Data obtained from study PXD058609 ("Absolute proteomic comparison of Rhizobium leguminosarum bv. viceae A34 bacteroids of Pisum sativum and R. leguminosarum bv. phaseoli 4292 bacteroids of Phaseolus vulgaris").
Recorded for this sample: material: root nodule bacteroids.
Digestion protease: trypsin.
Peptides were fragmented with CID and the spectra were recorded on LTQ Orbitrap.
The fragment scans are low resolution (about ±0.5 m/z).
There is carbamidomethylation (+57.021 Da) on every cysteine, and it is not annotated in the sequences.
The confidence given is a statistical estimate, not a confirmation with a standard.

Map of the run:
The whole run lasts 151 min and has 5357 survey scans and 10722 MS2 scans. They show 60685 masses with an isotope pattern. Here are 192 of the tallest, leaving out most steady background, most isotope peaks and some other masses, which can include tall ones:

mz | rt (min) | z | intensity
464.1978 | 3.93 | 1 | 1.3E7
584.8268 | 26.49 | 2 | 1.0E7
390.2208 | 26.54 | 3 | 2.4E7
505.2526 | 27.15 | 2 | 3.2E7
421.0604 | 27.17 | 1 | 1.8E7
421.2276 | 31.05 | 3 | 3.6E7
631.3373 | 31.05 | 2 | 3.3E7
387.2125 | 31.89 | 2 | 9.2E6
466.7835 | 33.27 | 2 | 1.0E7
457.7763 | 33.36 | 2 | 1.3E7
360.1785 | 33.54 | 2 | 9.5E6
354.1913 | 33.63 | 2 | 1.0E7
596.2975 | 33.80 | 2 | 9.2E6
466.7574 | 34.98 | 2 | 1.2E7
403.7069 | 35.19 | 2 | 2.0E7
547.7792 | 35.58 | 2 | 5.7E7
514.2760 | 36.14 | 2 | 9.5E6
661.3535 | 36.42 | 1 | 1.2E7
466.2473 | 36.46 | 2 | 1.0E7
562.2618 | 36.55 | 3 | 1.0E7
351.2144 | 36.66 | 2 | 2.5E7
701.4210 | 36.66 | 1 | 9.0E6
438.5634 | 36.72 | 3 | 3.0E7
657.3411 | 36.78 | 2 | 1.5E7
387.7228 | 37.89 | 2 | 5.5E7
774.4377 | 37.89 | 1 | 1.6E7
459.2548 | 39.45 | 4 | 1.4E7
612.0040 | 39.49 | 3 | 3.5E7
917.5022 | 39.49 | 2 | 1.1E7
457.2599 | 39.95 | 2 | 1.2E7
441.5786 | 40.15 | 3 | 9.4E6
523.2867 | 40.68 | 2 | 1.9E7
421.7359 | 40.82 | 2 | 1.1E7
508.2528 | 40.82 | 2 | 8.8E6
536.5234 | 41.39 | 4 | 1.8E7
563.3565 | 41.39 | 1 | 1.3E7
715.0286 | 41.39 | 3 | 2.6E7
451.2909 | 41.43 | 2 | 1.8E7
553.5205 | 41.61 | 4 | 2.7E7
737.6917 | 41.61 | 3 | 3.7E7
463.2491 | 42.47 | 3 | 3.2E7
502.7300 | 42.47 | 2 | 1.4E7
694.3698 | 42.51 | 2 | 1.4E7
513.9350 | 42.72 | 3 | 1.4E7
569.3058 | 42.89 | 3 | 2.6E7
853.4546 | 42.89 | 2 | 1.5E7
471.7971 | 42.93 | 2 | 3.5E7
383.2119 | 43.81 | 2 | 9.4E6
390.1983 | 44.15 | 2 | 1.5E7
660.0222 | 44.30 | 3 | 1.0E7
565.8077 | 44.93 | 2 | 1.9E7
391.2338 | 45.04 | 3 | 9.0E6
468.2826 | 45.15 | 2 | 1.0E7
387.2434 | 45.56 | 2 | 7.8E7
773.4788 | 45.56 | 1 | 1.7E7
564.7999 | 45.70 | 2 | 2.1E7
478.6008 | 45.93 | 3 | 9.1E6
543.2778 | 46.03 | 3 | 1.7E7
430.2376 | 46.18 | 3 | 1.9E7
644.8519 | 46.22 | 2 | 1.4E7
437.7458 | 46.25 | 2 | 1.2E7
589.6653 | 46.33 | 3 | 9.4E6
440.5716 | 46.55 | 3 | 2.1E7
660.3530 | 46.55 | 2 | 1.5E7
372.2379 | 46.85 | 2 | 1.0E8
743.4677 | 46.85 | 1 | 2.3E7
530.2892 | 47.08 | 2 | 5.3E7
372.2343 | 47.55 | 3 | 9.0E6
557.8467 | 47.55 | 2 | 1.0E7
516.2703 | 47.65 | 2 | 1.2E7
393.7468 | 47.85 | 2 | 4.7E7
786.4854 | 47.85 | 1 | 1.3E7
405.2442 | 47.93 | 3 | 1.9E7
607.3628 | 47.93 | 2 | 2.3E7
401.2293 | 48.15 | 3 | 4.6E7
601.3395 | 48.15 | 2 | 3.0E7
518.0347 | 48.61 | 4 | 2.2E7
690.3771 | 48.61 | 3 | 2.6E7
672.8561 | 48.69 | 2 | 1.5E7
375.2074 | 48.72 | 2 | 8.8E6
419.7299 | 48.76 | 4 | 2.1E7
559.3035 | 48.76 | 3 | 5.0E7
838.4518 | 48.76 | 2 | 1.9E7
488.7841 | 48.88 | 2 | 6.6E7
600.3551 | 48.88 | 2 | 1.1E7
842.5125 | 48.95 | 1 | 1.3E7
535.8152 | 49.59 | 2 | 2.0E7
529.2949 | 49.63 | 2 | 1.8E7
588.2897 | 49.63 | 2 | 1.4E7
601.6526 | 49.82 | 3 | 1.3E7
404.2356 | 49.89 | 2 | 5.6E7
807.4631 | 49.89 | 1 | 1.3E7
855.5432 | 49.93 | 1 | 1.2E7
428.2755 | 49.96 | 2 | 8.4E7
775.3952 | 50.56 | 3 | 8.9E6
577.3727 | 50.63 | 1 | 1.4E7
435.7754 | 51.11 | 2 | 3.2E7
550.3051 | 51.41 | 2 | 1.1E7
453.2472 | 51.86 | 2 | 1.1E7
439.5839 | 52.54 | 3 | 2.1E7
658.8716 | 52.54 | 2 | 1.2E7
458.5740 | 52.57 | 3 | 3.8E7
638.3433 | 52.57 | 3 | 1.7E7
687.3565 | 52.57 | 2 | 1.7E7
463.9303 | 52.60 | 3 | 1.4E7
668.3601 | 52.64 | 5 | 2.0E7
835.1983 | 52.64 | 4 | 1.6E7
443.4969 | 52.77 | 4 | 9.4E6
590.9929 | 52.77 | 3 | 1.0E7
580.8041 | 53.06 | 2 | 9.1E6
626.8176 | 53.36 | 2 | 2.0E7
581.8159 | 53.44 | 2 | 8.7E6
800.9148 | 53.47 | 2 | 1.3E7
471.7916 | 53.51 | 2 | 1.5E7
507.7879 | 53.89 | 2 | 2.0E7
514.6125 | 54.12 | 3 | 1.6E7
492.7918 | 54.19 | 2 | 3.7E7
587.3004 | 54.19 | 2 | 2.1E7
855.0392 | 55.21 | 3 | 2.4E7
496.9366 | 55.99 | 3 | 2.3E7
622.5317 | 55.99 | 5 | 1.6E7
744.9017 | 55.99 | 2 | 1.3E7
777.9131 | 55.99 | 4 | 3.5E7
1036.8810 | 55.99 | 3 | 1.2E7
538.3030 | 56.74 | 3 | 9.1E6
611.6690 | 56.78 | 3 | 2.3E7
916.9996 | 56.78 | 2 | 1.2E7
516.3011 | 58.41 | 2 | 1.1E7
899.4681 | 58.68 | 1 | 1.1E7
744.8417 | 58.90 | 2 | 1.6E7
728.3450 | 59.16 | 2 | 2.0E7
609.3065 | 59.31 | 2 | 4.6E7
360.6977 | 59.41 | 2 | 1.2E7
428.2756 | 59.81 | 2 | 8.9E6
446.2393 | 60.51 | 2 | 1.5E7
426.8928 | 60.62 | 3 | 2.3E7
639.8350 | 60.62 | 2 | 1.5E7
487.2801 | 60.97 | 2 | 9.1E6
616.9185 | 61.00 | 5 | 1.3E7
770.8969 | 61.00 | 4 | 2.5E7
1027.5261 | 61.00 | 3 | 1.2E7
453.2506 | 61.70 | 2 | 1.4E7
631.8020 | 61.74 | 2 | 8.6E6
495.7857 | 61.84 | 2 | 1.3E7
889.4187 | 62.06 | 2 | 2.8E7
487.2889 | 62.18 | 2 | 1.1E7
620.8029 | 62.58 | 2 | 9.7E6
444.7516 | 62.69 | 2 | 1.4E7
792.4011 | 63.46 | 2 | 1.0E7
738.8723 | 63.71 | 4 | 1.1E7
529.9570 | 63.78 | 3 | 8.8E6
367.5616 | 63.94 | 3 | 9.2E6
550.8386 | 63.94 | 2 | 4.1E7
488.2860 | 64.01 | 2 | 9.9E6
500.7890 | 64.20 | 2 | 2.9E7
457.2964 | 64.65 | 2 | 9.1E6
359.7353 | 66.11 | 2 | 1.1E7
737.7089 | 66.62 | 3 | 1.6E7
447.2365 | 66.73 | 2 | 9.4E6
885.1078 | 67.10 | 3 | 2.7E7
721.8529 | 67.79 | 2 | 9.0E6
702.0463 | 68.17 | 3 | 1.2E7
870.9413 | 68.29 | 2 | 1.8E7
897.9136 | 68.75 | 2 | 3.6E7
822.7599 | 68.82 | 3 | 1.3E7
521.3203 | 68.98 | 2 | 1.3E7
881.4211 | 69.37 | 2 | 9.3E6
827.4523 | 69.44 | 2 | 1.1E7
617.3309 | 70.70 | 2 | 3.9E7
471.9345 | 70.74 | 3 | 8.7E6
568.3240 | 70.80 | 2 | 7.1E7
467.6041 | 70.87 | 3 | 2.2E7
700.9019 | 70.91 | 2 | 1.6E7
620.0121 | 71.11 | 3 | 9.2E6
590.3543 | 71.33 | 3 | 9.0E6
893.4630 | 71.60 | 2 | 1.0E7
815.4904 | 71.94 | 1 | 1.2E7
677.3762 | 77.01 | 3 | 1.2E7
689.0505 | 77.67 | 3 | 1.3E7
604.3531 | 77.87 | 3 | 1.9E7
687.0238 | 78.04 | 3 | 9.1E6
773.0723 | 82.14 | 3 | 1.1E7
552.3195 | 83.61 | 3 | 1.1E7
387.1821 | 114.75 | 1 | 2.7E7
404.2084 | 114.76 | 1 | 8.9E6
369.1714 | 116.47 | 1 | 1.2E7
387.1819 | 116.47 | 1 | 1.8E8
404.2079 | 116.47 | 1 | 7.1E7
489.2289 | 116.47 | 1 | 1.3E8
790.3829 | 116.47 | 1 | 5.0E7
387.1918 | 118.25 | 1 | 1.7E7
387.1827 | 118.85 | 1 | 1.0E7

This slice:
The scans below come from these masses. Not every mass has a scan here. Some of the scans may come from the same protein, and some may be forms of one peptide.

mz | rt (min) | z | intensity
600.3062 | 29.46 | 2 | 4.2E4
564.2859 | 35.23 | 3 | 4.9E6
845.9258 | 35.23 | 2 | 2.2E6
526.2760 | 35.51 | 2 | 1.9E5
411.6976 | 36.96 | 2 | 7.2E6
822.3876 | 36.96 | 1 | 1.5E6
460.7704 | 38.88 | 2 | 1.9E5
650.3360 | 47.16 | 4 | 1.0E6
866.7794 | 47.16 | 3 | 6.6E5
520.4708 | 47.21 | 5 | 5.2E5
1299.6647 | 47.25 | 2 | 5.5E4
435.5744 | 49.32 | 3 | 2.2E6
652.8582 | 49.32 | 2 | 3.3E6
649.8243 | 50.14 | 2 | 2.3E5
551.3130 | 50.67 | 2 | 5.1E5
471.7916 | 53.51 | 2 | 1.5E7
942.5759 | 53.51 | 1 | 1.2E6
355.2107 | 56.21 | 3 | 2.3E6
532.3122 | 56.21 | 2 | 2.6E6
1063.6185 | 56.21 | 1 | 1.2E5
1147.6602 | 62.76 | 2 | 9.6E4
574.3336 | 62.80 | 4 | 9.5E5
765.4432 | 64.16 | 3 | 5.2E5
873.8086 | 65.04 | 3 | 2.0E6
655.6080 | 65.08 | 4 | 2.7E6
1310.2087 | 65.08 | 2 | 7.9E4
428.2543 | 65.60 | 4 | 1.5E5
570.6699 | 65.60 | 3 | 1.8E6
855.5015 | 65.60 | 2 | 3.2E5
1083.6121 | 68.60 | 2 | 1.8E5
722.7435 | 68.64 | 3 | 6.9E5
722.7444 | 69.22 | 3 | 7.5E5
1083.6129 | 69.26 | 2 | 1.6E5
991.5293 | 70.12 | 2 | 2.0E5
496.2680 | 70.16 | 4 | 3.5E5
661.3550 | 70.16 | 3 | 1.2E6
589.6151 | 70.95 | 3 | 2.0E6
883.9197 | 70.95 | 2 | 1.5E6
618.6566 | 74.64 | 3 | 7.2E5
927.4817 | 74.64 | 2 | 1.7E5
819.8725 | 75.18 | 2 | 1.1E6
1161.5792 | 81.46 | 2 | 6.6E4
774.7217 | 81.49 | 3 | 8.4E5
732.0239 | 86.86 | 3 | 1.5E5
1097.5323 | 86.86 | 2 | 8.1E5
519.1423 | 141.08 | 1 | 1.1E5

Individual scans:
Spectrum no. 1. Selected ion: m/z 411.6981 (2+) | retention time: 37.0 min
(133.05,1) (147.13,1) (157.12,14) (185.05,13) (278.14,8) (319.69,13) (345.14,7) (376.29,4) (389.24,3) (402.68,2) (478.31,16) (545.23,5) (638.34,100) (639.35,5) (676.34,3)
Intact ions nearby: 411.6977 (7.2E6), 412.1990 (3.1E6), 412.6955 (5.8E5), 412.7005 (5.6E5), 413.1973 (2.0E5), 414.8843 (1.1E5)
What each peak is: y(1) (147.13), a(2) (157.12), b(2) (185.05), y(2) (278.14), y(5)++ (319.69), b(3) (345.14), y(6)++ (376.29), y(3)-H2O (389.24), precursor-H2O++ (402.68), y(4) (478.31), b(5) (545.23), y(5) (638.34), y(5) iso1 (639.35), b(6) (676.34)
Peptide candidates: {"ALCAEMK": 0.99}
From: Extracellular solute-binding, 3 family protein (DLJ82_0923, A0A2Z4YC74)

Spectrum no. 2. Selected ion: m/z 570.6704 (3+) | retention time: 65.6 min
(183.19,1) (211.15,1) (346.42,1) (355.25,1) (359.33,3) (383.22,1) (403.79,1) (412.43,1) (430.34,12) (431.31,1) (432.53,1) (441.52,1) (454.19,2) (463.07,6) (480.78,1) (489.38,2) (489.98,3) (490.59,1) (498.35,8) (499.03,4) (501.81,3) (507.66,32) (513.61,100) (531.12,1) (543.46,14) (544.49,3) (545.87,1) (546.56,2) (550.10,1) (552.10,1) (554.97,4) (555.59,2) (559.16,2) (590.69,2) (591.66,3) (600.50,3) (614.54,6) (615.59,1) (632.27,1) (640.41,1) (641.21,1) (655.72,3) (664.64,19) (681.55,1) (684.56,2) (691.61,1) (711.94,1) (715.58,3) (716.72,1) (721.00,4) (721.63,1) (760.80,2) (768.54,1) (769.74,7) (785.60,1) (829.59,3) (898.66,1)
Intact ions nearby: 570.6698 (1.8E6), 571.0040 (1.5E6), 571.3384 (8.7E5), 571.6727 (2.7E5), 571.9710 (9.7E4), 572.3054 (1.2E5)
What each peak is: y(3) (359.33), y(4) (430.34), y(4) iso1 (431.31), b(9)++ (498.35), y(14)-H2O+++ (507.66), y(14)+++ (513.61), y(5) (543.46), y(5) iso1 (544.49), y(11)++ (600.50), y(6) (614.54), y(6) iso1 (615.59), y(12)++ (664.64), y(7) (715.58), y(7) iso1 (716.72), y(13)++ (721.00), y(14)++ (769.74), y(8) (829.59)
Peptide candidates: {"GDPLKEKLNTAIAAIR": 0.99}
From: Extracellular solute-binding, 3 family protein (DLJ82_0923, A0A2Z4YC74)

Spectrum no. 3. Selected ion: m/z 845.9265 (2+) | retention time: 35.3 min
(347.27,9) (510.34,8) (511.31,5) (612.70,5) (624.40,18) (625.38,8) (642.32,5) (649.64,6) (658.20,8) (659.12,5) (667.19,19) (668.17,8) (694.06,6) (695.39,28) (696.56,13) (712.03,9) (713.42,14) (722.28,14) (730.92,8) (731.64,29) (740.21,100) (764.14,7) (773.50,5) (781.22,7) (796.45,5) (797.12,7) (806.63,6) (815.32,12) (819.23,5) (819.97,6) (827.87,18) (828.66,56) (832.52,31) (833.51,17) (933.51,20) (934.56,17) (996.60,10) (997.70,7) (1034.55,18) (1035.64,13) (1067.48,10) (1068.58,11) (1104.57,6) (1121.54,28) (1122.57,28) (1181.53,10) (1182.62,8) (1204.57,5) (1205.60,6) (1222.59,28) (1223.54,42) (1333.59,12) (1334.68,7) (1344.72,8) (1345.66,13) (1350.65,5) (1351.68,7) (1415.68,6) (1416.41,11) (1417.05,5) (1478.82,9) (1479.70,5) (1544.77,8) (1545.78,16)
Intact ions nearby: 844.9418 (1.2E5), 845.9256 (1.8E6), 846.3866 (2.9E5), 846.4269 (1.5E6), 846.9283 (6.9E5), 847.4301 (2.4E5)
What each peak is: y(3) (347.27), y(4) (510.34), y(5) (624.40), y(5) iso1 (625.38), y(6) (695.39), y(6) iso1 (696.56), y(14)-H2O++ (730.92), y(14)++ (740.21), y(15)++ (796.45), y(7)-NH3 (815.32), y(7) (832.52), y(7) iso1 (833.51), y(8) (933.51), b(10) (996.60), b(10) iso1 (997.70), y(9) (1034.55), y(9) iso1 (1035.64), b(11) (1067.48), y(10)-NH3 (1104.57), y(10) (1121.54), b(12) (1181.53), b(12) iso1 (1182.62), y(11)-H2O (1204.57), y(11)-NH3 (1205.60), y(11) (1222.59), y(12)-NH3 (1333.59), y(12)-NH3 iso1 (1334.68), b(13) (1344.72), y(12) (1350.65), b(14) (1415.68), y(14) (1478.82), y(14) iso1 (1479.70), b(15) (1544.77)
Peptide candidates: {"VIGAQTSTTHANYAEK": 0.99}
From: Extracellular solute-binding, 3 family protein (DLJ82_0923, A0A2Z4YC74)

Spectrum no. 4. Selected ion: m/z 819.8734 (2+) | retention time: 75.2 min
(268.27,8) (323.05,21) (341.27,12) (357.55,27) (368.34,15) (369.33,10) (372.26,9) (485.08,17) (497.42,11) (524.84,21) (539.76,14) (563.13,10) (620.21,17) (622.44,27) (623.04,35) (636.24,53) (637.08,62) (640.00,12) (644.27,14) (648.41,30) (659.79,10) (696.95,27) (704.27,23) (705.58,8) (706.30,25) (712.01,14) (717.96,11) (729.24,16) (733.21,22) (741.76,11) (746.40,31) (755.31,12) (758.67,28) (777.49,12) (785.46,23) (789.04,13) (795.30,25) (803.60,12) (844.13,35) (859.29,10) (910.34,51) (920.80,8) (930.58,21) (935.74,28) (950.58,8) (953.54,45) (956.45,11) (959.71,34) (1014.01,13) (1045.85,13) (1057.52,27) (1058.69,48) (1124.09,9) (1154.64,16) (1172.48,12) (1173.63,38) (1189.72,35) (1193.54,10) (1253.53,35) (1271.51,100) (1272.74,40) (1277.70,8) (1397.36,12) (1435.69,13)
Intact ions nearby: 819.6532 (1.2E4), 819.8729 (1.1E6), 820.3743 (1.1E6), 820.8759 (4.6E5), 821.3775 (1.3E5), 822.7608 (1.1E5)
What each peak is: b(4) (485.08), a(5) (620.21), b(10)++ (636.24), b(5) (648.41), b(11)++ (717.96), y(6) (729.24), b(12)++ (746.40), b(6) (795.30), y(7) (844.13), b(7) (910.34), b(8) (1057.52), y(9) or b(9)-H2O (1154.64), b(9) (1172.48), b(10)-H2O (1253.53), b(10) (1271.51), y(11) (1397.36)
Peptide candidates: {"IQDKYFDFDVYGE": 0.99}
From: Extracellular solute-binding, 3 family protein (DLJ82_0923, A0A2Z4YC74)

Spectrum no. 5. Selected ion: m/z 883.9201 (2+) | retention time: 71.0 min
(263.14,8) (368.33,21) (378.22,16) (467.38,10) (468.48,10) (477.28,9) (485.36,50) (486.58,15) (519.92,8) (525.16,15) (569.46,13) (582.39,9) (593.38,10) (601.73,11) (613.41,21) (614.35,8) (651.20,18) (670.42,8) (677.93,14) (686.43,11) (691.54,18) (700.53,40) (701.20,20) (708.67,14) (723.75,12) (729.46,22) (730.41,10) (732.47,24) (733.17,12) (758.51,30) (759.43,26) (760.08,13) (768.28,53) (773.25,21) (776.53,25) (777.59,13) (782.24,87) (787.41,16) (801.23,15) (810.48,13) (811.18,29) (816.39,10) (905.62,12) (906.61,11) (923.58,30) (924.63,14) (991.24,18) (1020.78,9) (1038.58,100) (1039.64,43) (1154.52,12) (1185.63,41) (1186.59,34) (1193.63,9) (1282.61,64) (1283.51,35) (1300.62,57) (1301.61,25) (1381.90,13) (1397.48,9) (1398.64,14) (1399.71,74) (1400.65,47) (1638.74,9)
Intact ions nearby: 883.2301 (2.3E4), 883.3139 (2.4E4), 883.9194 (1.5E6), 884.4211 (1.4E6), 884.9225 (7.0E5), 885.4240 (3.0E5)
Relative to scan 4, the neutral mass is about 128.09 Da heavier. Recurring here: scan 4's y(6). Shifted by that mass: that scan's b(4) to 613.41 (b(5) here), b(5) to 776.53 (b(6) here), b(6) to 923.58 (b(7) here), b(7) to 1038.58 (b(8) here), b(8) to 1185.63 (b(9) here).
What each peak is: y(3) (368.33), b(4)-H2O or y(4) (467.38), b(4) (485.36), b(8)++ (519.92), y(5) (582.39), b(9)++ (593.38), b(5) (613.41), b(5) iso1 (614.35), b(11)++ (700.53), y(6) (729.46), y(6) iso1 (730.41), b(6)-H2O (758.51), b(6) (776.53), b(6) iso1 (777.59), b(12)++ (782.24), b(13)++ (810.48), b(7)-H2O (905.62), b(7) (923.58), b(7) iso1 (924.63), b(8) (1038.58), b(8) iso1 (1039.64), y(9) (1154.52), b(9) (1185.63), b(9) iso1 (1186.59), y(10) (1282.61), y(10) iso1 (1283.51), b(10) (1300.62), b(10) iso1 (1301.61), b(11) (1399.71), b(11) iso1 (1400.65), y(13) (1638.74)
Peptide candidates: {"KIQDKYFDFDVYGE": 0.99}
From: Extracellular solute-binding, 3 family protein (DLJ82_0923, A0A2Z4YC74)

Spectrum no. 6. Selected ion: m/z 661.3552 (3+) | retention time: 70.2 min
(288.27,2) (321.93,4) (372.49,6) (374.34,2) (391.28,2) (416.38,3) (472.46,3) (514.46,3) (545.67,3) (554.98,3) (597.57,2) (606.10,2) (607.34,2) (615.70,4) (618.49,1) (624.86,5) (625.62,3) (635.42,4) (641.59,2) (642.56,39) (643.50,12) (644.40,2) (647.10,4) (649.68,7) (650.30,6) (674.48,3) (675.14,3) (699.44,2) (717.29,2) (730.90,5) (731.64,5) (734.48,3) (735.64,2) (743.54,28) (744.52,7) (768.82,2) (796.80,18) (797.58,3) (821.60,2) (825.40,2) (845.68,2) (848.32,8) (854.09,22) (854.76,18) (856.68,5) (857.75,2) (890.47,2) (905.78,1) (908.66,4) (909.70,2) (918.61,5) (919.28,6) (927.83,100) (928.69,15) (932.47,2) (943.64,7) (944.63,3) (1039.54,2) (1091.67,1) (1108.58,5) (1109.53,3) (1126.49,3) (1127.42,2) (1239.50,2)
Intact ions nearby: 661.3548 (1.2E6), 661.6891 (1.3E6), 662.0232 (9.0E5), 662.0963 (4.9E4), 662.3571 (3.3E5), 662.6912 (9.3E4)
What each peak is: y(5)++ (321.93), y(6)++ (372.49), b(3) (391.28), y(3) (416.38), y(8)++ (472.46), y(11)++ (624.86), b(5) (635.42), y(5) (642.56), y(5) iso1 (643.50), y(12)++ (674.48), y(13)++ (730.90), b(6) (734.48), b(6) iso1 (735.64), y(6) (743.54), y(6) iso1 (744.52), y(14)++ (796.80), y(15)++ (854.09), y(7) (856.68), y(7) iso1 (857.75), b(8) (908.66), b(8) iso1 (909.70), y(16)++ (927.83), y(8) (943.64), y(8) iso1 (944.63), b(9) (1039.54), b(10)-H2O (1108.58), b(10)-H2O iso1 (1109.53), b(10) (1126.49), b(10) iso1 (1127.42)
Peptide candidates: {"KFDMIVSSMSITPERLK": 0.99}
From: Extracellular solute-binding, 3 family protein (DLJ82_0923, A0A2Z4YC74)

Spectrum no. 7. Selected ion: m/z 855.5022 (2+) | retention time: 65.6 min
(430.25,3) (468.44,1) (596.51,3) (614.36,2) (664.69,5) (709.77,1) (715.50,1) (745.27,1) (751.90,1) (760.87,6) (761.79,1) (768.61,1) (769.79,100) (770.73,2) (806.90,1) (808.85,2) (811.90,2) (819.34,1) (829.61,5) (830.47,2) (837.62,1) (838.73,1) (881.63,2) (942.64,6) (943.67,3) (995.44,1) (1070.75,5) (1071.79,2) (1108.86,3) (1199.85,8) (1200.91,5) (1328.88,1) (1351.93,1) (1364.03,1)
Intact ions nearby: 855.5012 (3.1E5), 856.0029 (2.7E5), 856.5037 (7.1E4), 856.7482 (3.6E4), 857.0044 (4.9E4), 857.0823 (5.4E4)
Same neutral mass as scan 2, at another charge and at about the same time. Recurring here: that scan's y(4), y(6), y(8), y(12)++ and y(14)++.
What each peak is: y(4) (430.25), y(6)-H2O (596.51), y(6) (614.36), y(12)++ (664.69), y(14)++ (769.79), y(8) (829.61), y(8) iso1 (830.47), y(9) (942.64), y(9) iso1 (943.67), y(10) (1070.75), y(10) iso1 (1071.79), y(11) (1199.85), y(11) iso1 (1200.91)
Peptide candidates: {"GDPLKEKLNTAIAAIR": 0.99}
From: Extracellular solute-binding, 3 family protein (DLJ82_0923, A0A2Z4YC74)

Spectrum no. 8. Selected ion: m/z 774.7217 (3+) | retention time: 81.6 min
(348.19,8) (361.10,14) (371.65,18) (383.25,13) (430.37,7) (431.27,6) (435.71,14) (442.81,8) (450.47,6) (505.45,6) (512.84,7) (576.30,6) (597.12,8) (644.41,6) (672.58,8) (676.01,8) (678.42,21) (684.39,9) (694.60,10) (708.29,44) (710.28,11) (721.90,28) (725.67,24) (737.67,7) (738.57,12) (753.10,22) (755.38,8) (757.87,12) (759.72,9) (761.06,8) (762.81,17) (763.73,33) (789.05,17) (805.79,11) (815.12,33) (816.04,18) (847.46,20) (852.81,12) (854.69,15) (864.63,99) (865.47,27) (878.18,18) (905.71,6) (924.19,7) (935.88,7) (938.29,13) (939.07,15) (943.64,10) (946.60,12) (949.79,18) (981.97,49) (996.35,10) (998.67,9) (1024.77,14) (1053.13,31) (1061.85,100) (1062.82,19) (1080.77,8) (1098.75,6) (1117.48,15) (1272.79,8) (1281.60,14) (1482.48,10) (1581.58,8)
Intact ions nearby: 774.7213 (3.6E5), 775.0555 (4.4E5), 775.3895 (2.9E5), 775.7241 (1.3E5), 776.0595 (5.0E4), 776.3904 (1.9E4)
What each peak is: b(3) (361.10), y(12)+++ (442.81), y(10)++ (512.84), y(6) (644.41), b(12)++ (678.42), y(19)+++ (708.29), y(15)++ (815.12), y(8) (854.69), y(16)++ (864.63), y(17)++ (938.29), y(18)++ (981.97), y(10) or b(19)++ (1024.77), y(19)++ (1061.85), b(14) (1581.58)
Peptide candidates: {"AECSFVSTDWDGIIPALNAKK": 0.90}
From: Extracellular solute-binding, 3 family protein (DLJ82_0923, A0A2Z4YC74)

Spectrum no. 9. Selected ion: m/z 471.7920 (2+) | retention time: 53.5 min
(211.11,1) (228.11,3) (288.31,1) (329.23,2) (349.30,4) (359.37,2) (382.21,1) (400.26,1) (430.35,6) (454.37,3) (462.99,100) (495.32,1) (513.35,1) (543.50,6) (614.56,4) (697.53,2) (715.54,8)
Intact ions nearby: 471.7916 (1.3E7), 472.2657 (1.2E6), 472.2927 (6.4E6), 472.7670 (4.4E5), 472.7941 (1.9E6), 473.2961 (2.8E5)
Against scan 2, this peptide measures about 767.42 Da lighter. The peaks in common include that scan's y(3), y(4), y(5), y(6) and y(7).
What each peak is: b(2) (228.11), y(2) (288.31), b(3) (329.23), y(7)-H2O++ (349.30), y(3) (359.37), b(4) (400.26), y(4) (430.35), precursor-H2O++ (462.99), b(5)-H2O (495.32), b(5) (513.35), y(5) (543.50), y(6) (614.56), y(7)-H2O (697.53), y(7) (715.54)
Peptide candidates: {"LNTAIAAIR": 0.99}
From: Extracellular solute-binding, 3 family protein (DLJ82_0923, A0A2Z4YC74)

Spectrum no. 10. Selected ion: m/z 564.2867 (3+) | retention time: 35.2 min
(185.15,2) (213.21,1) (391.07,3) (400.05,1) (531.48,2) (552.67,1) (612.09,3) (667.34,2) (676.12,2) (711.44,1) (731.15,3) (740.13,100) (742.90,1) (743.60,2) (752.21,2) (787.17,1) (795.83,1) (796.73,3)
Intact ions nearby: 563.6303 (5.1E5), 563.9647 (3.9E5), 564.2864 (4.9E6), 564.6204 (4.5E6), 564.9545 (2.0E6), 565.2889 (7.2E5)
What each peak is: y(11)++ (612.09), y(12)++ (676.12), y(14)++ (740.13), y(15)++ (796.73)
Peptide candidates: {"VIGAQTSTTHANYAEK": 0.90}
From: Extracellular solute-binding, 3 family protein (DLJ82_0923, A0A2Z4YC74)

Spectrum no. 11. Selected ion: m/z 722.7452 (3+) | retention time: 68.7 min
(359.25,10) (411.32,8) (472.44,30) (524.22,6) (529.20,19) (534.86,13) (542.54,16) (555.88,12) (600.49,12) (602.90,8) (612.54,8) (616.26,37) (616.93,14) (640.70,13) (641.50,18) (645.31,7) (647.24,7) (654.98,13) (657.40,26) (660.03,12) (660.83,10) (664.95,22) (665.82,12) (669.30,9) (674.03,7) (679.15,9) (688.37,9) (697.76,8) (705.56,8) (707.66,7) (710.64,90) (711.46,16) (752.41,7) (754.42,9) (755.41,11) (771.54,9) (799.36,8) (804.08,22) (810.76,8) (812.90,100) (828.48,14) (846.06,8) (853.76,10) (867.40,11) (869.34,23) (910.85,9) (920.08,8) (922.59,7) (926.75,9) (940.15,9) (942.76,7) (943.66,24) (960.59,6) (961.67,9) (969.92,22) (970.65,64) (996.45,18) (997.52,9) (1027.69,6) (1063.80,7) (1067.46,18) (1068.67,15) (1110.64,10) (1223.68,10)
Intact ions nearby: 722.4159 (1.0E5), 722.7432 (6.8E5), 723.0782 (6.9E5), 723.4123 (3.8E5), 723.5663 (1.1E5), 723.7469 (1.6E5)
What each peak is: y(3) (359.25), b(4)-H2O (411.32), y(4) or y(10)++ (472.44), y(11)++ or y(5) (529.20), b(5) (542.54), b(10)++ (555.88), y(6) (600.49), b(11)++ (612.54), y(7) or y(13)++ (657.40), a(7) (710.64), y(8)-NH3 (754.42), b(14)++ or y(15)-H2O++ (755.41), y(8) (771.54), y(16)++ (812.90), y(9) (828.48), b(8) (853.76), y(18)++ (920.08), b(19)++ (940.15), y(10) (943.66), y(19)++ (970.65), b(10) (1110.64), b(11) (1223.68)
Peptide candidates: {"ILTTLPVDKEIN(deam)GNGAGIAIR": 0.90, "ILTTLPVDKEINGN(deam)GAGIAIR": 0.05}
These differ only in where the modification sits.
From: Extracellular solute-binding, 3 family protein (DLJ82_0923, A0A2Z4YC74)

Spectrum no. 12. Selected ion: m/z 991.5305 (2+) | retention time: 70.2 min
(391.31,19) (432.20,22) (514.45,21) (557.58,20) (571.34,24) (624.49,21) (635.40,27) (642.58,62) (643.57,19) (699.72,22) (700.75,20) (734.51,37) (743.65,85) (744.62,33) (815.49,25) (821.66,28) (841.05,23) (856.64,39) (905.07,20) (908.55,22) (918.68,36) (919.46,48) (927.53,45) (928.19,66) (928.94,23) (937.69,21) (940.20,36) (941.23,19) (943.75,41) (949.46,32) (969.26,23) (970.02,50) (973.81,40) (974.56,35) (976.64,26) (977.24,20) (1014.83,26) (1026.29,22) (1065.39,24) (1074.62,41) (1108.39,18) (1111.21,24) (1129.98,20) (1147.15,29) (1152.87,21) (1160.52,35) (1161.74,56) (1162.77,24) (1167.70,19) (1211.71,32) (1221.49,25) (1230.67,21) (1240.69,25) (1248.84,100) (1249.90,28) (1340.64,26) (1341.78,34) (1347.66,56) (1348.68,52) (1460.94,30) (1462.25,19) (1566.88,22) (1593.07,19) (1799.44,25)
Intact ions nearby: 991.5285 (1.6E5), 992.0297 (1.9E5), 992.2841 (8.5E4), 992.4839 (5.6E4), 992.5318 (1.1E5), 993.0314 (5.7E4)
The same neutral mass as scan 6, in a different charge state and at about the same time. Shared peaks include that scan's b(5), b(6), b(8), y(5), y(6), y(7), y(8) and y(16)++.
What each peak is: b(3) (391.31), y(5)-H2O (624.49), b(5) (635.40), y(5) (642.58), y(5) iso1 (643.57), b(6) (734.51), y(6) (743.65), y(6) iso1 (744.62), b(7) (821.66), y(7) (856.64), b(8) (908.55), b(16)++ or y(16)-H2O++ (918.68), y(16)++ (927.53), y(8) (943.75), y(9) (1074.62), y(10) (1161.74), y(10) iso1 (1162.77), y(11)-H2O (1230.67), y(11) (1248.84), y(11) iso1 (1249.90), b(12) (1340.64), y(12) (1347.66), y(12) iso1 (1348.68), y(13) (1460.94), b(14) (1566.88)
Peptide candidates: {"KFDMIVSSMSITPERLK": 0.99}
From: Extracellular solute-binding, 3 family protein (DLJ82_0923, A0A2Z4YC74)

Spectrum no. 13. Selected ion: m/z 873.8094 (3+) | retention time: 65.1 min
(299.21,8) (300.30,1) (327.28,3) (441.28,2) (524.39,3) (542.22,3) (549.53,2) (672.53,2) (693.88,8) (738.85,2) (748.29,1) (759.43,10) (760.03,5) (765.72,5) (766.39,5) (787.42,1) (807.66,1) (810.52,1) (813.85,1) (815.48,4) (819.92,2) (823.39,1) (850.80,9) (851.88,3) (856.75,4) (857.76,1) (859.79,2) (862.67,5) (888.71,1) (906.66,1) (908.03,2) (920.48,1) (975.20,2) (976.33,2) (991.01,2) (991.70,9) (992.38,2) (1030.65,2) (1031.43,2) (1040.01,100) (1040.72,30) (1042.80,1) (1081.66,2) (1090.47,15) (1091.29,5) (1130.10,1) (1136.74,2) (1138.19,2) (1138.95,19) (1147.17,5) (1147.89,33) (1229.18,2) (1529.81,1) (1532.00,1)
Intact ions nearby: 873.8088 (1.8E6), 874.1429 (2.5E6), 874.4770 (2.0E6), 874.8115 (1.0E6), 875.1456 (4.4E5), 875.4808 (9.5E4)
What each peak is: a(2) (299.21), b(2) (327.28), b(3) (441.28), b(4)-H2O (524.39), b(4) (542.22), y(7) (672.53), y(21)+++ (693.88), b(14)++ (759.43), y(15)++ (765.72), y(17)++ (850.80), y(20)++ (991.01), y(21)++ (1040.01), y(22)++ or b(10) (1090.47), y(23)++ (1147.17)
Peptide candidates: {"YYNTPPAIAVPKDSTITDVAGLKGK": 0.99}
From: Extracellular solute-binding, 3 family protein (DLJ82_0923, A0A2Z4YC74)

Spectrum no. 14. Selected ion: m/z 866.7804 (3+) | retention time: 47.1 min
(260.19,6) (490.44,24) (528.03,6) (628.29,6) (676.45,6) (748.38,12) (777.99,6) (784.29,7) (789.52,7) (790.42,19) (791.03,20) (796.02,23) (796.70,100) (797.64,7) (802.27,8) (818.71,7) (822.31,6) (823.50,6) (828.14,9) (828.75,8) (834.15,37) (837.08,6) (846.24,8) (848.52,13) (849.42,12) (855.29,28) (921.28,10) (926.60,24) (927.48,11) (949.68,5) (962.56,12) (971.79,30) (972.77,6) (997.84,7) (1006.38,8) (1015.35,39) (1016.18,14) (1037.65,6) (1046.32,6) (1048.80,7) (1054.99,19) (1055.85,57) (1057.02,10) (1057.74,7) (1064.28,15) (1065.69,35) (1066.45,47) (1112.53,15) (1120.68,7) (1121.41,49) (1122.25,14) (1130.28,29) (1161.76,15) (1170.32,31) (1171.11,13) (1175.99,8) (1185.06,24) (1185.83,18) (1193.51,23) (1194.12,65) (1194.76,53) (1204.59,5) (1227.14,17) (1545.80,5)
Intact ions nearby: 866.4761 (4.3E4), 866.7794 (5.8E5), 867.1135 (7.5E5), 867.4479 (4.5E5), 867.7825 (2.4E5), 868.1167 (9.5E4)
What each peak is: y(2) (260.19), y(4) (490.44), y(9)++ (528.03), y(11)++ (628.29), y(6) (676.45), y(7) (789.52), y(14)++ (802.27), b(16)-H2O++ or y(23)-H2O+++ (828.14), y(23)+++ (834.15), b(16)++ (837.08), y(16)++ (921.28), y(8) (926.60), y(8) iso1 (927.48), y(17)++ (971.79), b(19)++ (997.84), y(18)-H2O++ (1006.38), y(18)++ (1015.35), y(9)-NH3 (1037.65), b(20)-H2O++ (1046.32), b(20)++ or y(9) (1054.99), y(19)++ (1065.69), y(20)-H2O++ (1120.68), b(22)++ (1170.32), y(22)++ (1193.51)
Peptide candidates: {"VIGAQTSTTHANYAEKHLADTELK": 0.99}
From: Extracellular solute-binding, 3 family protein (DLJ82_0923, A0A2Z4YC74)

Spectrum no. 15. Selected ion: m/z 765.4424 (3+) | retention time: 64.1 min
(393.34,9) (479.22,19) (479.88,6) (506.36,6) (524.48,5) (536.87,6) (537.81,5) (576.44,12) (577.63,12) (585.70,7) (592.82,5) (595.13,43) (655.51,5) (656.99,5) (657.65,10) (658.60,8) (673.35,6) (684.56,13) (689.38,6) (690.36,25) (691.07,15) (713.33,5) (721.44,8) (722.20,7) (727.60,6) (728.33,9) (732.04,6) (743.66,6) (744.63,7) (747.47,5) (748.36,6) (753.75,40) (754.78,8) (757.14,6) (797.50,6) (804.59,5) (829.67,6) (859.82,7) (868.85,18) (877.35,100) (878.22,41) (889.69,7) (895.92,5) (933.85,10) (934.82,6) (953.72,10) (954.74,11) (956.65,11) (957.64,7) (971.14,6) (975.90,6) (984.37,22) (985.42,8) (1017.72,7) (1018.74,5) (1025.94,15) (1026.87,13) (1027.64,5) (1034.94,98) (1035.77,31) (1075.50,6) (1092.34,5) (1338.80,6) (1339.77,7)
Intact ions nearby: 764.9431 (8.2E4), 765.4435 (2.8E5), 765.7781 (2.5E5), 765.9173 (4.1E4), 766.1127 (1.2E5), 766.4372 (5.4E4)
What each peak is: y(8)++ (393.34), y(10)++ (479.22), b(5)-H2O (524.48), y(12)++ (592.82), y(13)++ or y(6) (657.65), y(20)+++ (690.36), y(17)++ (877.35), y(18)++ (933.85), a(9) (953.72), y(10) (956.65), y(10) iso1 (957.64), y(19)++ (984.37), y(20)-H2O++ or y(20)-NH3++ (1025.94), y(20)++ (1034.94), b(12) (1338.80)
Peptide candidates: {"ILTTLPVDKEIN(deam)GNGAGIAIRK": 0.40, "ILTTLPVDKEINGN(deam)GAGIAIRK": 0.40}
These differ only in where the modification sits.
From: Extracellular solute-binding, 3 family protein (DLJ82_0923, A0A2Z4YC74)

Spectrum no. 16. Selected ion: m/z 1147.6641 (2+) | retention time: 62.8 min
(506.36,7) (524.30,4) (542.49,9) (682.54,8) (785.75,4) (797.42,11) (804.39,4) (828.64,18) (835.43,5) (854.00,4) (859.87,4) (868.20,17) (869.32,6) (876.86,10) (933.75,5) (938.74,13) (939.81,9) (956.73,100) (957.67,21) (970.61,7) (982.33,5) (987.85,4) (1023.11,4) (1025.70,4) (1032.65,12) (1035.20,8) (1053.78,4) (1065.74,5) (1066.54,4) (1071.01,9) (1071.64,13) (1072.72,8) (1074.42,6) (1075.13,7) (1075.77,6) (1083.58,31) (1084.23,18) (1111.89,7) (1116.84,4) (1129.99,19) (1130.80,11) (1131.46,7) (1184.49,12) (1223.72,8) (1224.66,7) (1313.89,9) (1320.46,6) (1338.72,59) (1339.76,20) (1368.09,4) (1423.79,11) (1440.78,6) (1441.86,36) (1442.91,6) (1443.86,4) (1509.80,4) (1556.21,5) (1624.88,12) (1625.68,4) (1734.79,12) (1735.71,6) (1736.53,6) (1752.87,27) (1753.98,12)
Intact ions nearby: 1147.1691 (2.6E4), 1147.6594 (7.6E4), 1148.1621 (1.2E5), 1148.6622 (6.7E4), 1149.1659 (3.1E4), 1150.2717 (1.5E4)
Against scan 11, this peptide measures about 128.10 Da heavier. Recurring here: scan 11's b(5) and b(11). Moved by the same mass: that scan's y(9) to 956.73 (y(10) here), y(10) to 1071.64 (y(11) here).
What each peak is: b(5)-H2O (524.30), b(5) (542.49), y(8) (785.75), y(16)++ (828.64), b(8)-H2O (835.43), y(17)-H2O++ (868.20), y(18)++ (933.75), y(10)-H2O (938.74), y(10)-H2O iso1 (939.81), y(10) (956.73), y(10) iso1 (957.67), y(11) (1071.64), y(11) iso1 (1072.72), y(12) (1184.49), b(11) (1223.72), b(11) iso1 (1224.66), y(13) (1313.89), b(12) (1338.72), b(12) iso1 (1339.76), y(14)-H2O (1423.79), y(14) (1441.86), y(14) iso1 (1442.91), b(14) (1509.80), y(17) (1752.87), y(17) iso1 (1753.98)
Peptide candidates: {"ILTTLPVDKEIN(deam)GNGAGIAIRK": 0.95, "ILTTLPVDKEINGN(deam)GAGIAIRK": 0.05}
These differ only in where the modification sits.
From: Extracellular solute-binding, 3 family protein (DLJ82_0923, A0A2Z4YC74)

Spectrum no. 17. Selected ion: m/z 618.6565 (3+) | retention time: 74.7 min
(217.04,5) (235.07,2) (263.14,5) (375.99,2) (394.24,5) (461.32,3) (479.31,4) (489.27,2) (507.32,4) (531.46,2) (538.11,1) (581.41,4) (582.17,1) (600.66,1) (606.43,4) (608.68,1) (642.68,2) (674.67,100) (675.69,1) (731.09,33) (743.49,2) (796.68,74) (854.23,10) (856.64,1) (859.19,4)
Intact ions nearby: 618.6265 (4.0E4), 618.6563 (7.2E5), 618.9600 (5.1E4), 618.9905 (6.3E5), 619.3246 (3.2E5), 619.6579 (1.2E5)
Compared with scan 6, the neutral mass is about 128.10 Da lighter. The peaks in common include scan 6's y(6), y(7), y(12)++, y(13)++, y(14)++ and y(15)++. Moved by the same mass: scan 6's b(3) to 263.14 (b(2) here), b(5) to 507.32 (b(4) here), b(6) to 606.43 (b(5) here).
What each peak is: b(2) (263.14), b(3) (394.24), a(4) (479.31), b(4)-H2O (489.27), b(4) (507.32), y(14)+++ (531.46), y(10)++ (581.41), b(5) (606.43), y(12)++ (674.67), y(13)++ (731.09), y(6) (743.49), y(14)++ (796.68), y(15)++ (854.23), y(7) (856.64)
Peptide candidates: {"FDMIVSSMSITPERLK": 0.99}
From: Extracellular solute-binding, 3 family protein (DLJ82_0923, A0A2Z4YC74)

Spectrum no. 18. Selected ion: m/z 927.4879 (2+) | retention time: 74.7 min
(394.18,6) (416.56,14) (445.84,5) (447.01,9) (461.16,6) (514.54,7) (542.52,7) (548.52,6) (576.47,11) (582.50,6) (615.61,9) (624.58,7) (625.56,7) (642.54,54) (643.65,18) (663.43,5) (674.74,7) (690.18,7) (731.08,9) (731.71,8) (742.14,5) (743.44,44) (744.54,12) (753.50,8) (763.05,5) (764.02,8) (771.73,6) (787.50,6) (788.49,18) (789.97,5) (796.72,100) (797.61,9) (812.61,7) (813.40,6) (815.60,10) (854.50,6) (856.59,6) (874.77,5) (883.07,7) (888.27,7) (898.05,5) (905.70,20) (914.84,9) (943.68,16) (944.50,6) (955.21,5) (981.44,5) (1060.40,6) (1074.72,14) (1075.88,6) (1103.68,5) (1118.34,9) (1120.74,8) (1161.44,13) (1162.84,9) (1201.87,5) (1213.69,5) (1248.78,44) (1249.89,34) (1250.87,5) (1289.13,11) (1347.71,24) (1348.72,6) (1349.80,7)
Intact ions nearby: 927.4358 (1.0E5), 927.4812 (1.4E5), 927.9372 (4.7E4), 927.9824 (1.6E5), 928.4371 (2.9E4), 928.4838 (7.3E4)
Same neutral mass as scan 17, in a different charge state and at about the same time. The peaks in common include scan 17's b(3), y(6), y(7), y(13)++ and y(14)++.
What each peak is: b(3) (394.18), y(3) (416.56), y(5)-H2O (624.58), y(5) (642.54), y(5) iso1 (643.65), y(13)++ (731.08), y(6) (743.44), y(6) iso1 (744.54), y(14)++ (796.72), y(7) (856.59), y(8) (943.68), y(8) iso1 (944.50), y(9) (1074.72), y(9) iso1 (1075.88), y(11) (1248.78), y(11) iso1 (1249.89), y(12) (1347.71), y(12) iso1 (1348.72)
Peptide candidates: {"FDMIVSSMSITPERLK": 0.90}
From: Extracellular solute-binding, 3 family protein (DLJ82_0923, A0A2Z4YC74)

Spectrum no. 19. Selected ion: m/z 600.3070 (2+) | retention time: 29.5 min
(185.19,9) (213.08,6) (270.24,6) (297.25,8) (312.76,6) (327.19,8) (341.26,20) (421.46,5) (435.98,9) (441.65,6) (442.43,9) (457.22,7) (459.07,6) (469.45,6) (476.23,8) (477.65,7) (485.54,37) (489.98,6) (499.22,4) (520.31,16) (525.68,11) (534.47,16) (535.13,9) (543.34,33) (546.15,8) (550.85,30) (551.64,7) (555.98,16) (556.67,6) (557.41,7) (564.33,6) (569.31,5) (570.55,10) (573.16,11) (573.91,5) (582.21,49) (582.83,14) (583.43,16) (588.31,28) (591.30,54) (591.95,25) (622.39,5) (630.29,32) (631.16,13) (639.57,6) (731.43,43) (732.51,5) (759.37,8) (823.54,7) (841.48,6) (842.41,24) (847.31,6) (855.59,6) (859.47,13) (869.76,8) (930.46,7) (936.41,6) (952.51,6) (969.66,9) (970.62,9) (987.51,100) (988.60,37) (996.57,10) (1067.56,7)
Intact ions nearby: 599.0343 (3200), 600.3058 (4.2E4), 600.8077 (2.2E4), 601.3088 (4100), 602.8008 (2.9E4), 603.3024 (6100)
Compared with scan 3, the neutral mass is about 491.24 Da lighter. The peaks in common include that scan's b(10) and b(11). Shifted by that mass: scan 3's y(8) to 442.43 (y(4) here), y(9) to 543.34 (y(5) here), y(10) to 630.29 (y(6) here), y(11) to 731.43 (y(7) here), y(14) to 987.51 (y(10) here).
What each peak is: a(2) (185.19), b(2) (213.08), b(3) (270.24), y(3) or b(4) (341.26), y(4) (442.43), b(5) (469.45), b(11)++ (534.47), y(5) (543.34), y(11)++ (550.85), precursor-H2O++ (591.30), y(6) (630.29), y(6) iso1 (631.16), y(7) (731.43), y(7) iso1 (732.51), y(8)-NH3 or b(9)-NH3 (842.41), y(8) or b(9) (859.47), y(9) (930.46), y(10) (987.51), y(10) iso1 (988.60), b(10) (996.57), b(11) (1067.56)
Peptide candidates: {"VIGAQTSTTHAN": 0.99}
From: Extracellular solute-binding, 3 family protein (DLJ82_0923, A0A2Z4YC74)

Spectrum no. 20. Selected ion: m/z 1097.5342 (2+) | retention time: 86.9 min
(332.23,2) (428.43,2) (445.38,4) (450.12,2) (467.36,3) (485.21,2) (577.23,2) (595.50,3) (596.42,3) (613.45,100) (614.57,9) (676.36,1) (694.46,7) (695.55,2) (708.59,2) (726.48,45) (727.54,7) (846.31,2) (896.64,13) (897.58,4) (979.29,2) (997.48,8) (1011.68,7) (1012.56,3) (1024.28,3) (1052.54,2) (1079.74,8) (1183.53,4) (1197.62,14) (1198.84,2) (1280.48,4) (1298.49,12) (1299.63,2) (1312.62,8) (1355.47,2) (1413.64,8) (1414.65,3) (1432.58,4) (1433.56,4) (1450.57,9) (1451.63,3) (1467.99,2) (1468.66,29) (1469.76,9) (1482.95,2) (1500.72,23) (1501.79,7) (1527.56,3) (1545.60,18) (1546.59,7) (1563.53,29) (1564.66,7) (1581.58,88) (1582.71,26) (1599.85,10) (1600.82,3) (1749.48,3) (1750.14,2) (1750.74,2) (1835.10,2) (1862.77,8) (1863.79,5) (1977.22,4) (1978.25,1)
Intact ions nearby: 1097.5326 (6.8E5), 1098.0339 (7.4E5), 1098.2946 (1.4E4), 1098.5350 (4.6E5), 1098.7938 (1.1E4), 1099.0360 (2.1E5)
What each peak is: y(3) (332.23), y(4) (445.38), b(5)-H2O (577.23), y(6)-NH3 (596.42), y(6) (613.45), y(6) iso1 (614.57), b(6)-H2O (676.36), b(6) (694.46), b(6) iso1 (695.55), y(7) (726.48), y(7) iso1 (727.54), y(9) (896.64), y(9) iso1 (897.58), b(9)-H2O (979.29), b(9) (997.48), y(10) (1011.68), y(10) iso1 (1012.56), b(10) (1183.53), y(11) (1197.62), b(11)-H2O (1280.48), b(11) (1298.49), b(11) iso1 (1299.63), y(12) (1312.62), b(12) (1355.47), y(13) (1413.64), y(13) iso1 (1414.65), b(13)-H2O (1450.57), b(13)-H2O iso1 (1451.63), b(13) (1468.66), b(13) iso1 (1469.76), y(14) (1500.72), y(14) iso1 (1501.79), b(14)-H2O (1563.53), b(14)-H2O iso1 (1564.66), b(14) (1581.58), b(14) iso1 (1582.71), y(15) (1599.85), y(15) iso1 (1600.82), b(17) (1862.77), b(17) iso1 (1863.79)
Peptide candidates: {"AECSFVSTDWDGIIPALNAK": 0.99}
From: Extracellular solute-binding, 3 family protein (DLJ82_0923, A0A2Z4YC74)

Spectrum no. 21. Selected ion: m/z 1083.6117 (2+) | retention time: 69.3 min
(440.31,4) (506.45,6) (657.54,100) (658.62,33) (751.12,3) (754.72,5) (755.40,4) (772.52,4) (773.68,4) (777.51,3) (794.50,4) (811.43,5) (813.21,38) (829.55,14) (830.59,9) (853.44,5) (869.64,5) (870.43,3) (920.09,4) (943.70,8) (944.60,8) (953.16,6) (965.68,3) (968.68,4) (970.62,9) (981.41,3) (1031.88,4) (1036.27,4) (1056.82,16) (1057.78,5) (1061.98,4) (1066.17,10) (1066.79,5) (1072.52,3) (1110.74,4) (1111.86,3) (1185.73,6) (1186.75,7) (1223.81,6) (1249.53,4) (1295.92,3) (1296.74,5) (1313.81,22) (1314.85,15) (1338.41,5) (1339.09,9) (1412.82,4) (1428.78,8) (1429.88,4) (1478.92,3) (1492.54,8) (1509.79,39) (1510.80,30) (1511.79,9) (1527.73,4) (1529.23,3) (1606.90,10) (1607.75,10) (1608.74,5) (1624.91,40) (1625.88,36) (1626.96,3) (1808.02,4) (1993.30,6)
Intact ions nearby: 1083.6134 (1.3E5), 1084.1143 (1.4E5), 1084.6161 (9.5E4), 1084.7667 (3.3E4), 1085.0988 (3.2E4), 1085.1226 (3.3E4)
Same neutral mass as scan 11, at another charge. A modification may sit on another residue here, which would move the fragments between the two sites. The peaks in common include scan 11's b(8), b(10), b(11), y(10), y(16)++, y(18)++ and y(19)++.
What each peak is: y(7) (657.54), y(7) iso1 (658.62), y(8) (772.52), y(9)-H2O (811.43), y(16)++ (813.21), y(9) (829.55), y(9) iso1 (830.59), b(8) (853.44), y(17)++ (869.64), y(18)++ (920.09), y(10) (943.70), y(19)++ (970.62), y(11) (1056.82), y(11) iso1 (1057.78), b(10) (1110.74), b(10) iso1 (1111.86), y(12) (1185.73), b(11) (1223.81), y(13)-H2O (1295.92), y(13)-NH3 (1296.74), y(13) (1313.81), y(13) iso1 (1314.85), y(14) (1428.78), y(14) iso1 (1429.88), b(14) (1509.79), b(14) iso1 (1510.80), y(15) (1527.73), y(16)-H2O (1606.90), y(16)-NH3 (1607.75), y(16)-NH3 iso1 (1608.74), y(16) (1624.91), y(16) iso1 (1625.88), b(18) (1808.02)
Peptide candidates: {"ILTTLPVDKEINGN(deam)GAGIAIR": 0.98}
From: Extracellular solute-binding, 3 family protein (DLJ82_0923, A0A2Z4YC74)

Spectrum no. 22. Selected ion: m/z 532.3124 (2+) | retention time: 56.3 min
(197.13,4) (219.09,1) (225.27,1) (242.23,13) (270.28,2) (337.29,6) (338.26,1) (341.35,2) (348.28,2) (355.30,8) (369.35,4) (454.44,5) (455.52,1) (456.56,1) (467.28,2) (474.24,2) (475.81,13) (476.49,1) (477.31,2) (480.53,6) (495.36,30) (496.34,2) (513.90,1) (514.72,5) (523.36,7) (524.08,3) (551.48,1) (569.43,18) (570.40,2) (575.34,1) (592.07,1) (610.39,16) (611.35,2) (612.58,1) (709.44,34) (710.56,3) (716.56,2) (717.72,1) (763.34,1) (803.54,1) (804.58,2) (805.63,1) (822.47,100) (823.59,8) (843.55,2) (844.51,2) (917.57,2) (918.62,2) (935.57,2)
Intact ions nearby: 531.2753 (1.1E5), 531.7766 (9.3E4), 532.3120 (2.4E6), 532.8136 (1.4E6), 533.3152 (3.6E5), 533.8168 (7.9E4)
What each peak is: b(2) (242.23), b(3)-H2O (337.29), b(3) (355.30), b(4) (454.44), b(4) iso1 (455.52), y(8)++ (475.81), y(4) (495.36), y(4) iso1 (496.34), precursor-H2O++ (523.36), b(5) (569.43), b(5) iso1 (570.40), y(5) (610.39), y(5) iso1 (611.35), y(6) (709.44), y(6) iso1 (710.56), y(7) (822.47), y(7) iso1 (823.59)
Peptide candidates: {"LKLVDFSNK": 0.99}
From: Extracellular solute-binding, 3 family protein (DLJ82_0923, A0A2Z4YC74)

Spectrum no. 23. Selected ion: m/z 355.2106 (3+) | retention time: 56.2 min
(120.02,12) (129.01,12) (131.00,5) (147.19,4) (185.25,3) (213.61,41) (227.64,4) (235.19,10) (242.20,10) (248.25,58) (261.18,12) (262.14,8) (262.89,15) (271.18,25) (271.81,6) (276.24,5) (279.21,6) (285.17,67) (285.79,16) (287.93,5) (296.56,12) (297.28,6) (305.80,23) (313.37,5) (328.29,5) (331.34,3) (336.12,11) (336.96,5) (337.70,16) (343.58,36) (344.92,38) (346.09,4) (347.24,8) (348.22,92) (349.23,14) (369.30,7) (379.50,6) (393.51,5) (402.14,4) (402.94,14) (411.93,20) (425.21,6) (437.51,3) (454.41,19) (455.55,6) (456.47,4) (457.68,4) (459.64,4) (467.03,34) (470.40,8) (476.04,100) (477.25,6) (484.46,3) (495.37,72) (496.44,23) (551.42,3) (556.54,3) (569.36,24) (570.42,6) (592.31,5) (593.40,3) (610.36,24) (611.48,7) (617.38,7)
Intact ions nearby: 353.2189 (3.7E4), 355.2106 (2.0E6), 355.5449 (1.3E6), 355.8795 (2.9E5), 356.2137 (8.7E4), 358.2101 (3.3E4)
The same neutral mass as scan 22, in a different charge state and at about the same time. Recurring here: scan 22's b(2), b(4), b(5), y(4), y(5) and y(8)++.
What each peak is: imm F (120.02), y(1) (147.19), b(2) (242.20), y(4)++ (248.25), y(2) (261.18), b(5)++ (285.17), y(5)++ (305.80), y(3) (348.22), y(7)++ (411.93), b(4) (454.41), b(4) iso1 (455.55), y(8)++ (476.04), y(4) (495.37), y(4) iso1 (496.44), b(5)-H2O (551.42), b(5) (569.36), b(5) iso1 (570.42), y(5) (610.36), y(5) iso1 (611.48)
Peptide candidates: {"LKLVDFSNK": 0.99}
From: Extracellular solute-binding, 3 family protein (DLJ82_0923, A0A2Z4YC74)

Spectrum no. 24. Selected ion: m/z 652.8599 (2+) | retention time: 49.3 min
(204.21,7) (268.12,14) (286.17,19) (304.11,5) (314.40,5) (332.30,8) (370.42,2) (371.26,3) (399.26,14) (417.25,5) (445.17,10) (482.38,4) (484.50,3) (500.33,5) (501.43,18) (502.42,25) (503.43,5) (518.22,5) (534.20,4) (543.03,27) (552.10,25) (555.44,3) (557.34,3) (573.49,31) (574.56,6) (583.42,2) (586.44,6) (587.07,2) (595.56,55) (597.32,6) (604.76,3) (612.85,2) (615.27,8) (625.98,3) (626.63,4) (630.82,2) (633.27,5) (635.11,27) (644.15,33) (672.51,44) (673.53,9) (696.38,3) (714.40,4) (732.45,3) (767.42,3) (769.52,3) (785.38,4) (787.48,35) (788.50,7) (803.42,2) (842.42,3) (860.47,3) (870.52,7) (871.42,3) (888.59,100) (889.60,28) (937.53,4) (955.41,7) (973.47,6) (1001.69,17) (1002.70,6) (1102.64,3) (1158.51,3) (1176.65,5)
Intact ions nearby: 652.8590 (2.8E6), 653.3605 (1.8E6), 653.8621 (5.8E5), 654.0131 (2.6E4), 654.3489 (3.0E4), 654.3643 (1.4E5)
What each peak is: y(2) (204.21), b(3)-H2O (286.17), b(3) (304.11), y(3) (332.30), b(4)-H2O (399.26), b(4) (417.25), y(9)++ (445.17), b(5)-H2O (500.33), y(10)++ (501.43), y(5) (502.42), y(5) iso1 (503.43), b(5) (518.22), y(11)-H2O++ or b(11)-NH3++ (543.03), y(11)++ (552.10), y(6)-H2O (555.44), y(6) (573.49), y(6) iso1 (574.56), y(12)++ (595.56), b(6)-H2O (615.27), b(6) (633.27), precursor-H2O++ (644.15), y(7) (672.51), y(7) iso1 (673.53), b(7)-H2O (714.40), b(7) (732.45), y(8)-H2O (769.52), b(8)-H2O (785.38), y(8) (787.48), y(8) iso1 (788.50), b(8) (803.42), b(9)-H2O (842.42), b(9) (860.47), y(9)-H2O (870.52), y(9)-H2O iso1 (871.42), y(9) (888.59), y(9) iso1 (889.60), b(10) (973.47), y(10) (1001.69), y(10) iso1 (1002.70), y(11) (1102.64)
Peptide candidates: {"DSTITDVAGLKGK": 0.99}
From: Extracellular solute-binding, 3 family protein (DLJ82_0923, A0A2Z4YC74)

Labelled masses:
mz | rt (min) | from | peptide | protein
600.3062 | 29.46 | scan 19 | VIGAQTSTTHAN | Extracellular solute-binding, 3 family protein (A0A2Z4YC74)
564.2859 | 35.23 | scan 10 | VIGAQTSTTHANYAEK | Extracellular solute-binding, 3 family protein (A0A2Z4YC74)
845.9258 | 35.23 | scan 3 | VIGAQTSTTHANYAEK | Extracellular solute-binding, 3 family protein (A0A2Z4YC74)
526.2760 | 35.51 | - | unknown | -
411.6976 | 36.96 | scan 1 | ALCAEMK | Extracellular solute-binding, 3 family protein (A0A2Z4YC74)
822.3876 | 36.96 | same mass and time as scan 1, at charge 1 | ALCAEMK | Extracellular solute-binding, 3 family protein (A0A2Z4YC74)
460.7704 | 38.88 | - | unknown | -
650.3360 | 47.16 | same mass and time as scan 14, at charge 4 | VIGAQTSTTHANYAEKHLADTELK | Extracellular solute-binding, 3 family protein (A0A2Z4YC74)
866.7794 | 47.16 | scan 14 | VIGAQTSTTHANYAEKHLADTELK | Extracellular solute-binding, 3 family protein (A0A2Z4YC74)
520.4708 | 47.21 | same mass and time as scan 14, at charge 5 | VIGAQTSTTHANYAEKHLADTELK | Extracellular solute-binding, 3 family protein (A0A2Z4YC74)
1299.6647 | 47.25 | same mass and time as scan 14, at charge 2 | VIGAQTSTTHANYAEKHLADTELK | Extracellular solute-binding, 3 family protein (A0A2Z4YC74)
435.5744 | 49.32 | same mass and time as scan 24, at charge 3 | DSTITDVAGLKGK | Extracellular solute-binding, 3 family protein (A0A2Z4YC74)
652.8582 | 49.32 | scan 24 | DSTITDVAGLKGK | Extracellular solute-binding, 3 family protein (A0A2Z4YC74)
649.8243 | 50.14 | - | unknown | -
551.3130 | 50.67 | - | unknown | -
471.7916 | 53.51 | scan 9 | LNTAIAAIR | Extracellular solute-binding, 3 family protein (A0A2Z4YC74)
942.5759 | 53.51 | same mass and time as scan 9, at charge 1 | LNTAIAAIR | Extracellular solute-binding, 3 family protein (A0A2Z4YC74)
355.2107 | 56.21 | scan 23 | LKLVDFSNK | Extracellular solute-binding, 3 family protein (A0A2Z4YC74)
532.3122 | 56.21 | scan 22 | LKLVDFSNK | Extracellular solute-binding, 3 family protein (A0A2Z4YC74)
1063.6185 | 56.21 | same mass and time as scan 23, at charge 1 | LKLVDFSNK | Extracellular solute-binding, 3 family protein (A0A2Z4YC74)
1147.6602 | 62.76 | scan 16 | ILTTLPVDKEIN(deam)GNGAGIAIRK (site uncertain) | Extracellular solute-binding, 3 family protein (A0A2Z4YC74)
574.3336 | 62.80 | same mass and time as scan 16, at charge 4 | ILTTLPVDKEIN(deam)GNGAGIAIRK (site uncertain) | Extracellular solute-binding, 3 family protein (A0A2Z4YC74)
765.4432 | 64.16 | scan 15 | ILTTLPVDKEIN(deam)GNGAGIAIRK (site uncertain) | Extracellular solute-binding, 3 family protein (A0A2Z4YC74)
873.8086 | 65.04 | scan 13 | YYNTPPAIAVPKDSTITDVAGLKGK | Extracellular solute-binding, 3 family protein (A0A2Z4YC74)
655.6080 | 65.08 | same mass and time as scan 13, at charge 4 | YYNTPPAIAVPKDSTITDVAGLKGK | Extracellular solute-binding, 3 family protein (A0A2Z4YC74)
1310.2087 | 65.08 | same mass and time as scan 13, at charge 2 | YYNTPPAIAVPKDSTITDVAGLKGK | Extracellular solute-binding, 3 family protein (A0A2Z4YC74)
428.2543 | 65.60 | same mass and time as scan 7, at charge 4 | GDPLKEKLNTAIAAIR | Extracellular solute-binding, 3 family protein (A0A2Z4YC74)
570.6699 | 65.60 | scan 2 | GDPLKEKLNTAIAAIR | Extracellular solute-binding, 3 family protein (A0A2Z4YC74)
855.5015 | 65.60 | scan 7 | GDPLKEKLNTAIAAIR | Extracellular solute-binding, 3 family protein (A0A2Z4YC74)
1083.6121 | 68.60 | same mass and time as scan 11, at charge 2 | ILTTLPVDKEIN(deam)GNGAGIAIR (site uncertain) | Extracellular solute-binding, 3 family protein (A0A2Z4YC74)
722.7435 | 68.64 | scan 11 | ILTTLPVDKEIN(deam)GNGAGIAIR (site uncertain) | Extracellular solute-binding, 3 family protein (A0A2Z4YC74)
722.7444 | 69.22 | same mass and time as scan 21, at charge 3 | ILTTLPVDKEINGN(deam)GAGIAIR | Extracellular solute-binding, 3 family protein (A0A2Z4YC74)
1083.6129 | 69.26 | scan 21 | ILTTLPVDKEINGN(deam)GAGIAIR | Extracellular solute-binding, 3 family protein (A0A2Z4YC74)
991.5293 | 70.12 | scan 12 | KFDMIVSSMSITPERLK | Extracellular solute-binding, 3 family protein (A0A2Z4YC74)
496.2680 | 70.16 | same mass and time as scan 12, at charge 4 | KFDMIVSSMSITPERLK | Extracellular solute-binding, 3 family protein (A0A2Z4YC74)
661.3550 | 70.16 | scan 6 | KFDMIVSSMSITPERLK | Extracellular solute-binding, 3 family protein (A0A2Z4YC74)
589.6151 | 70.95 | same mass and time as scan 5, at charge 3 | KIQDKYFDFDVYGE | Extracellular solute-binding, 3 family protein (A0A2Z4YC74)
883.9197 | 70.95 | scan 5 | KIQDKYFDFDVYGE | Extracellular solute-binding, 3 family protein (A0A2Z4YC74)
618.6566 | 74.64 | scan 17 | FDMIVSSMSITPERLK | Extracellular solute-binding, 3 family protein (A0A2Z4YC74)
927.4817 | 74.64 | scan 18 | FDMIVSSMSITPERLK | Extracellular solute-binding, 3 family protein (A0A2Z4YC74)
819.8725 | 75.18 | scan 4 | IQDKYFDFDVYGE | Extracellular solute-binding, 3 family protein (A0A2Z4YC74)
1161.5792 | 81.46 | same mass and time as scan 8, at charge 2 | AECSFVSTDWDGIIPALNAKK | Extracellular solute-binding, 3 family protein (A0A2Z4YC74)
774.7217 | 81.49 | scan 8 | AECSFVSTDWDGIIPALNAKK | Extracellular solute-binding, 3 family protein (A0A2Z4YC74)
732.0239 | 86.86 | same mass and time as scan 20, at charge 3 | AECSFVSTDWDGIIPALNAK | Extracellular solute-binding, 3 family protein (A0A2Z4YC74)
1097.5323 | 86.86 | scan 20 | AECSFVSTDWDGIIPALNAK | Extracellular solute-binding, 3 family protein (A0A2Z4YC74)
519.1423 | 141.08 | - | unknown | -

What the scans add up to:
- Scans 1, 2, 3, 4, 5, 6, 7, 8, 9, 10, 11, 12, 13, 14, 15, 16, 17, 18, 19, 20, 21, 22, 23 and 24: 17 peptides of Extracellular solute-binding, 3 family protein (DLJ82_0923, A0A2Z4YC74). These scans cover residues 60-159, 200-237 and 244-257 of its 257 residues.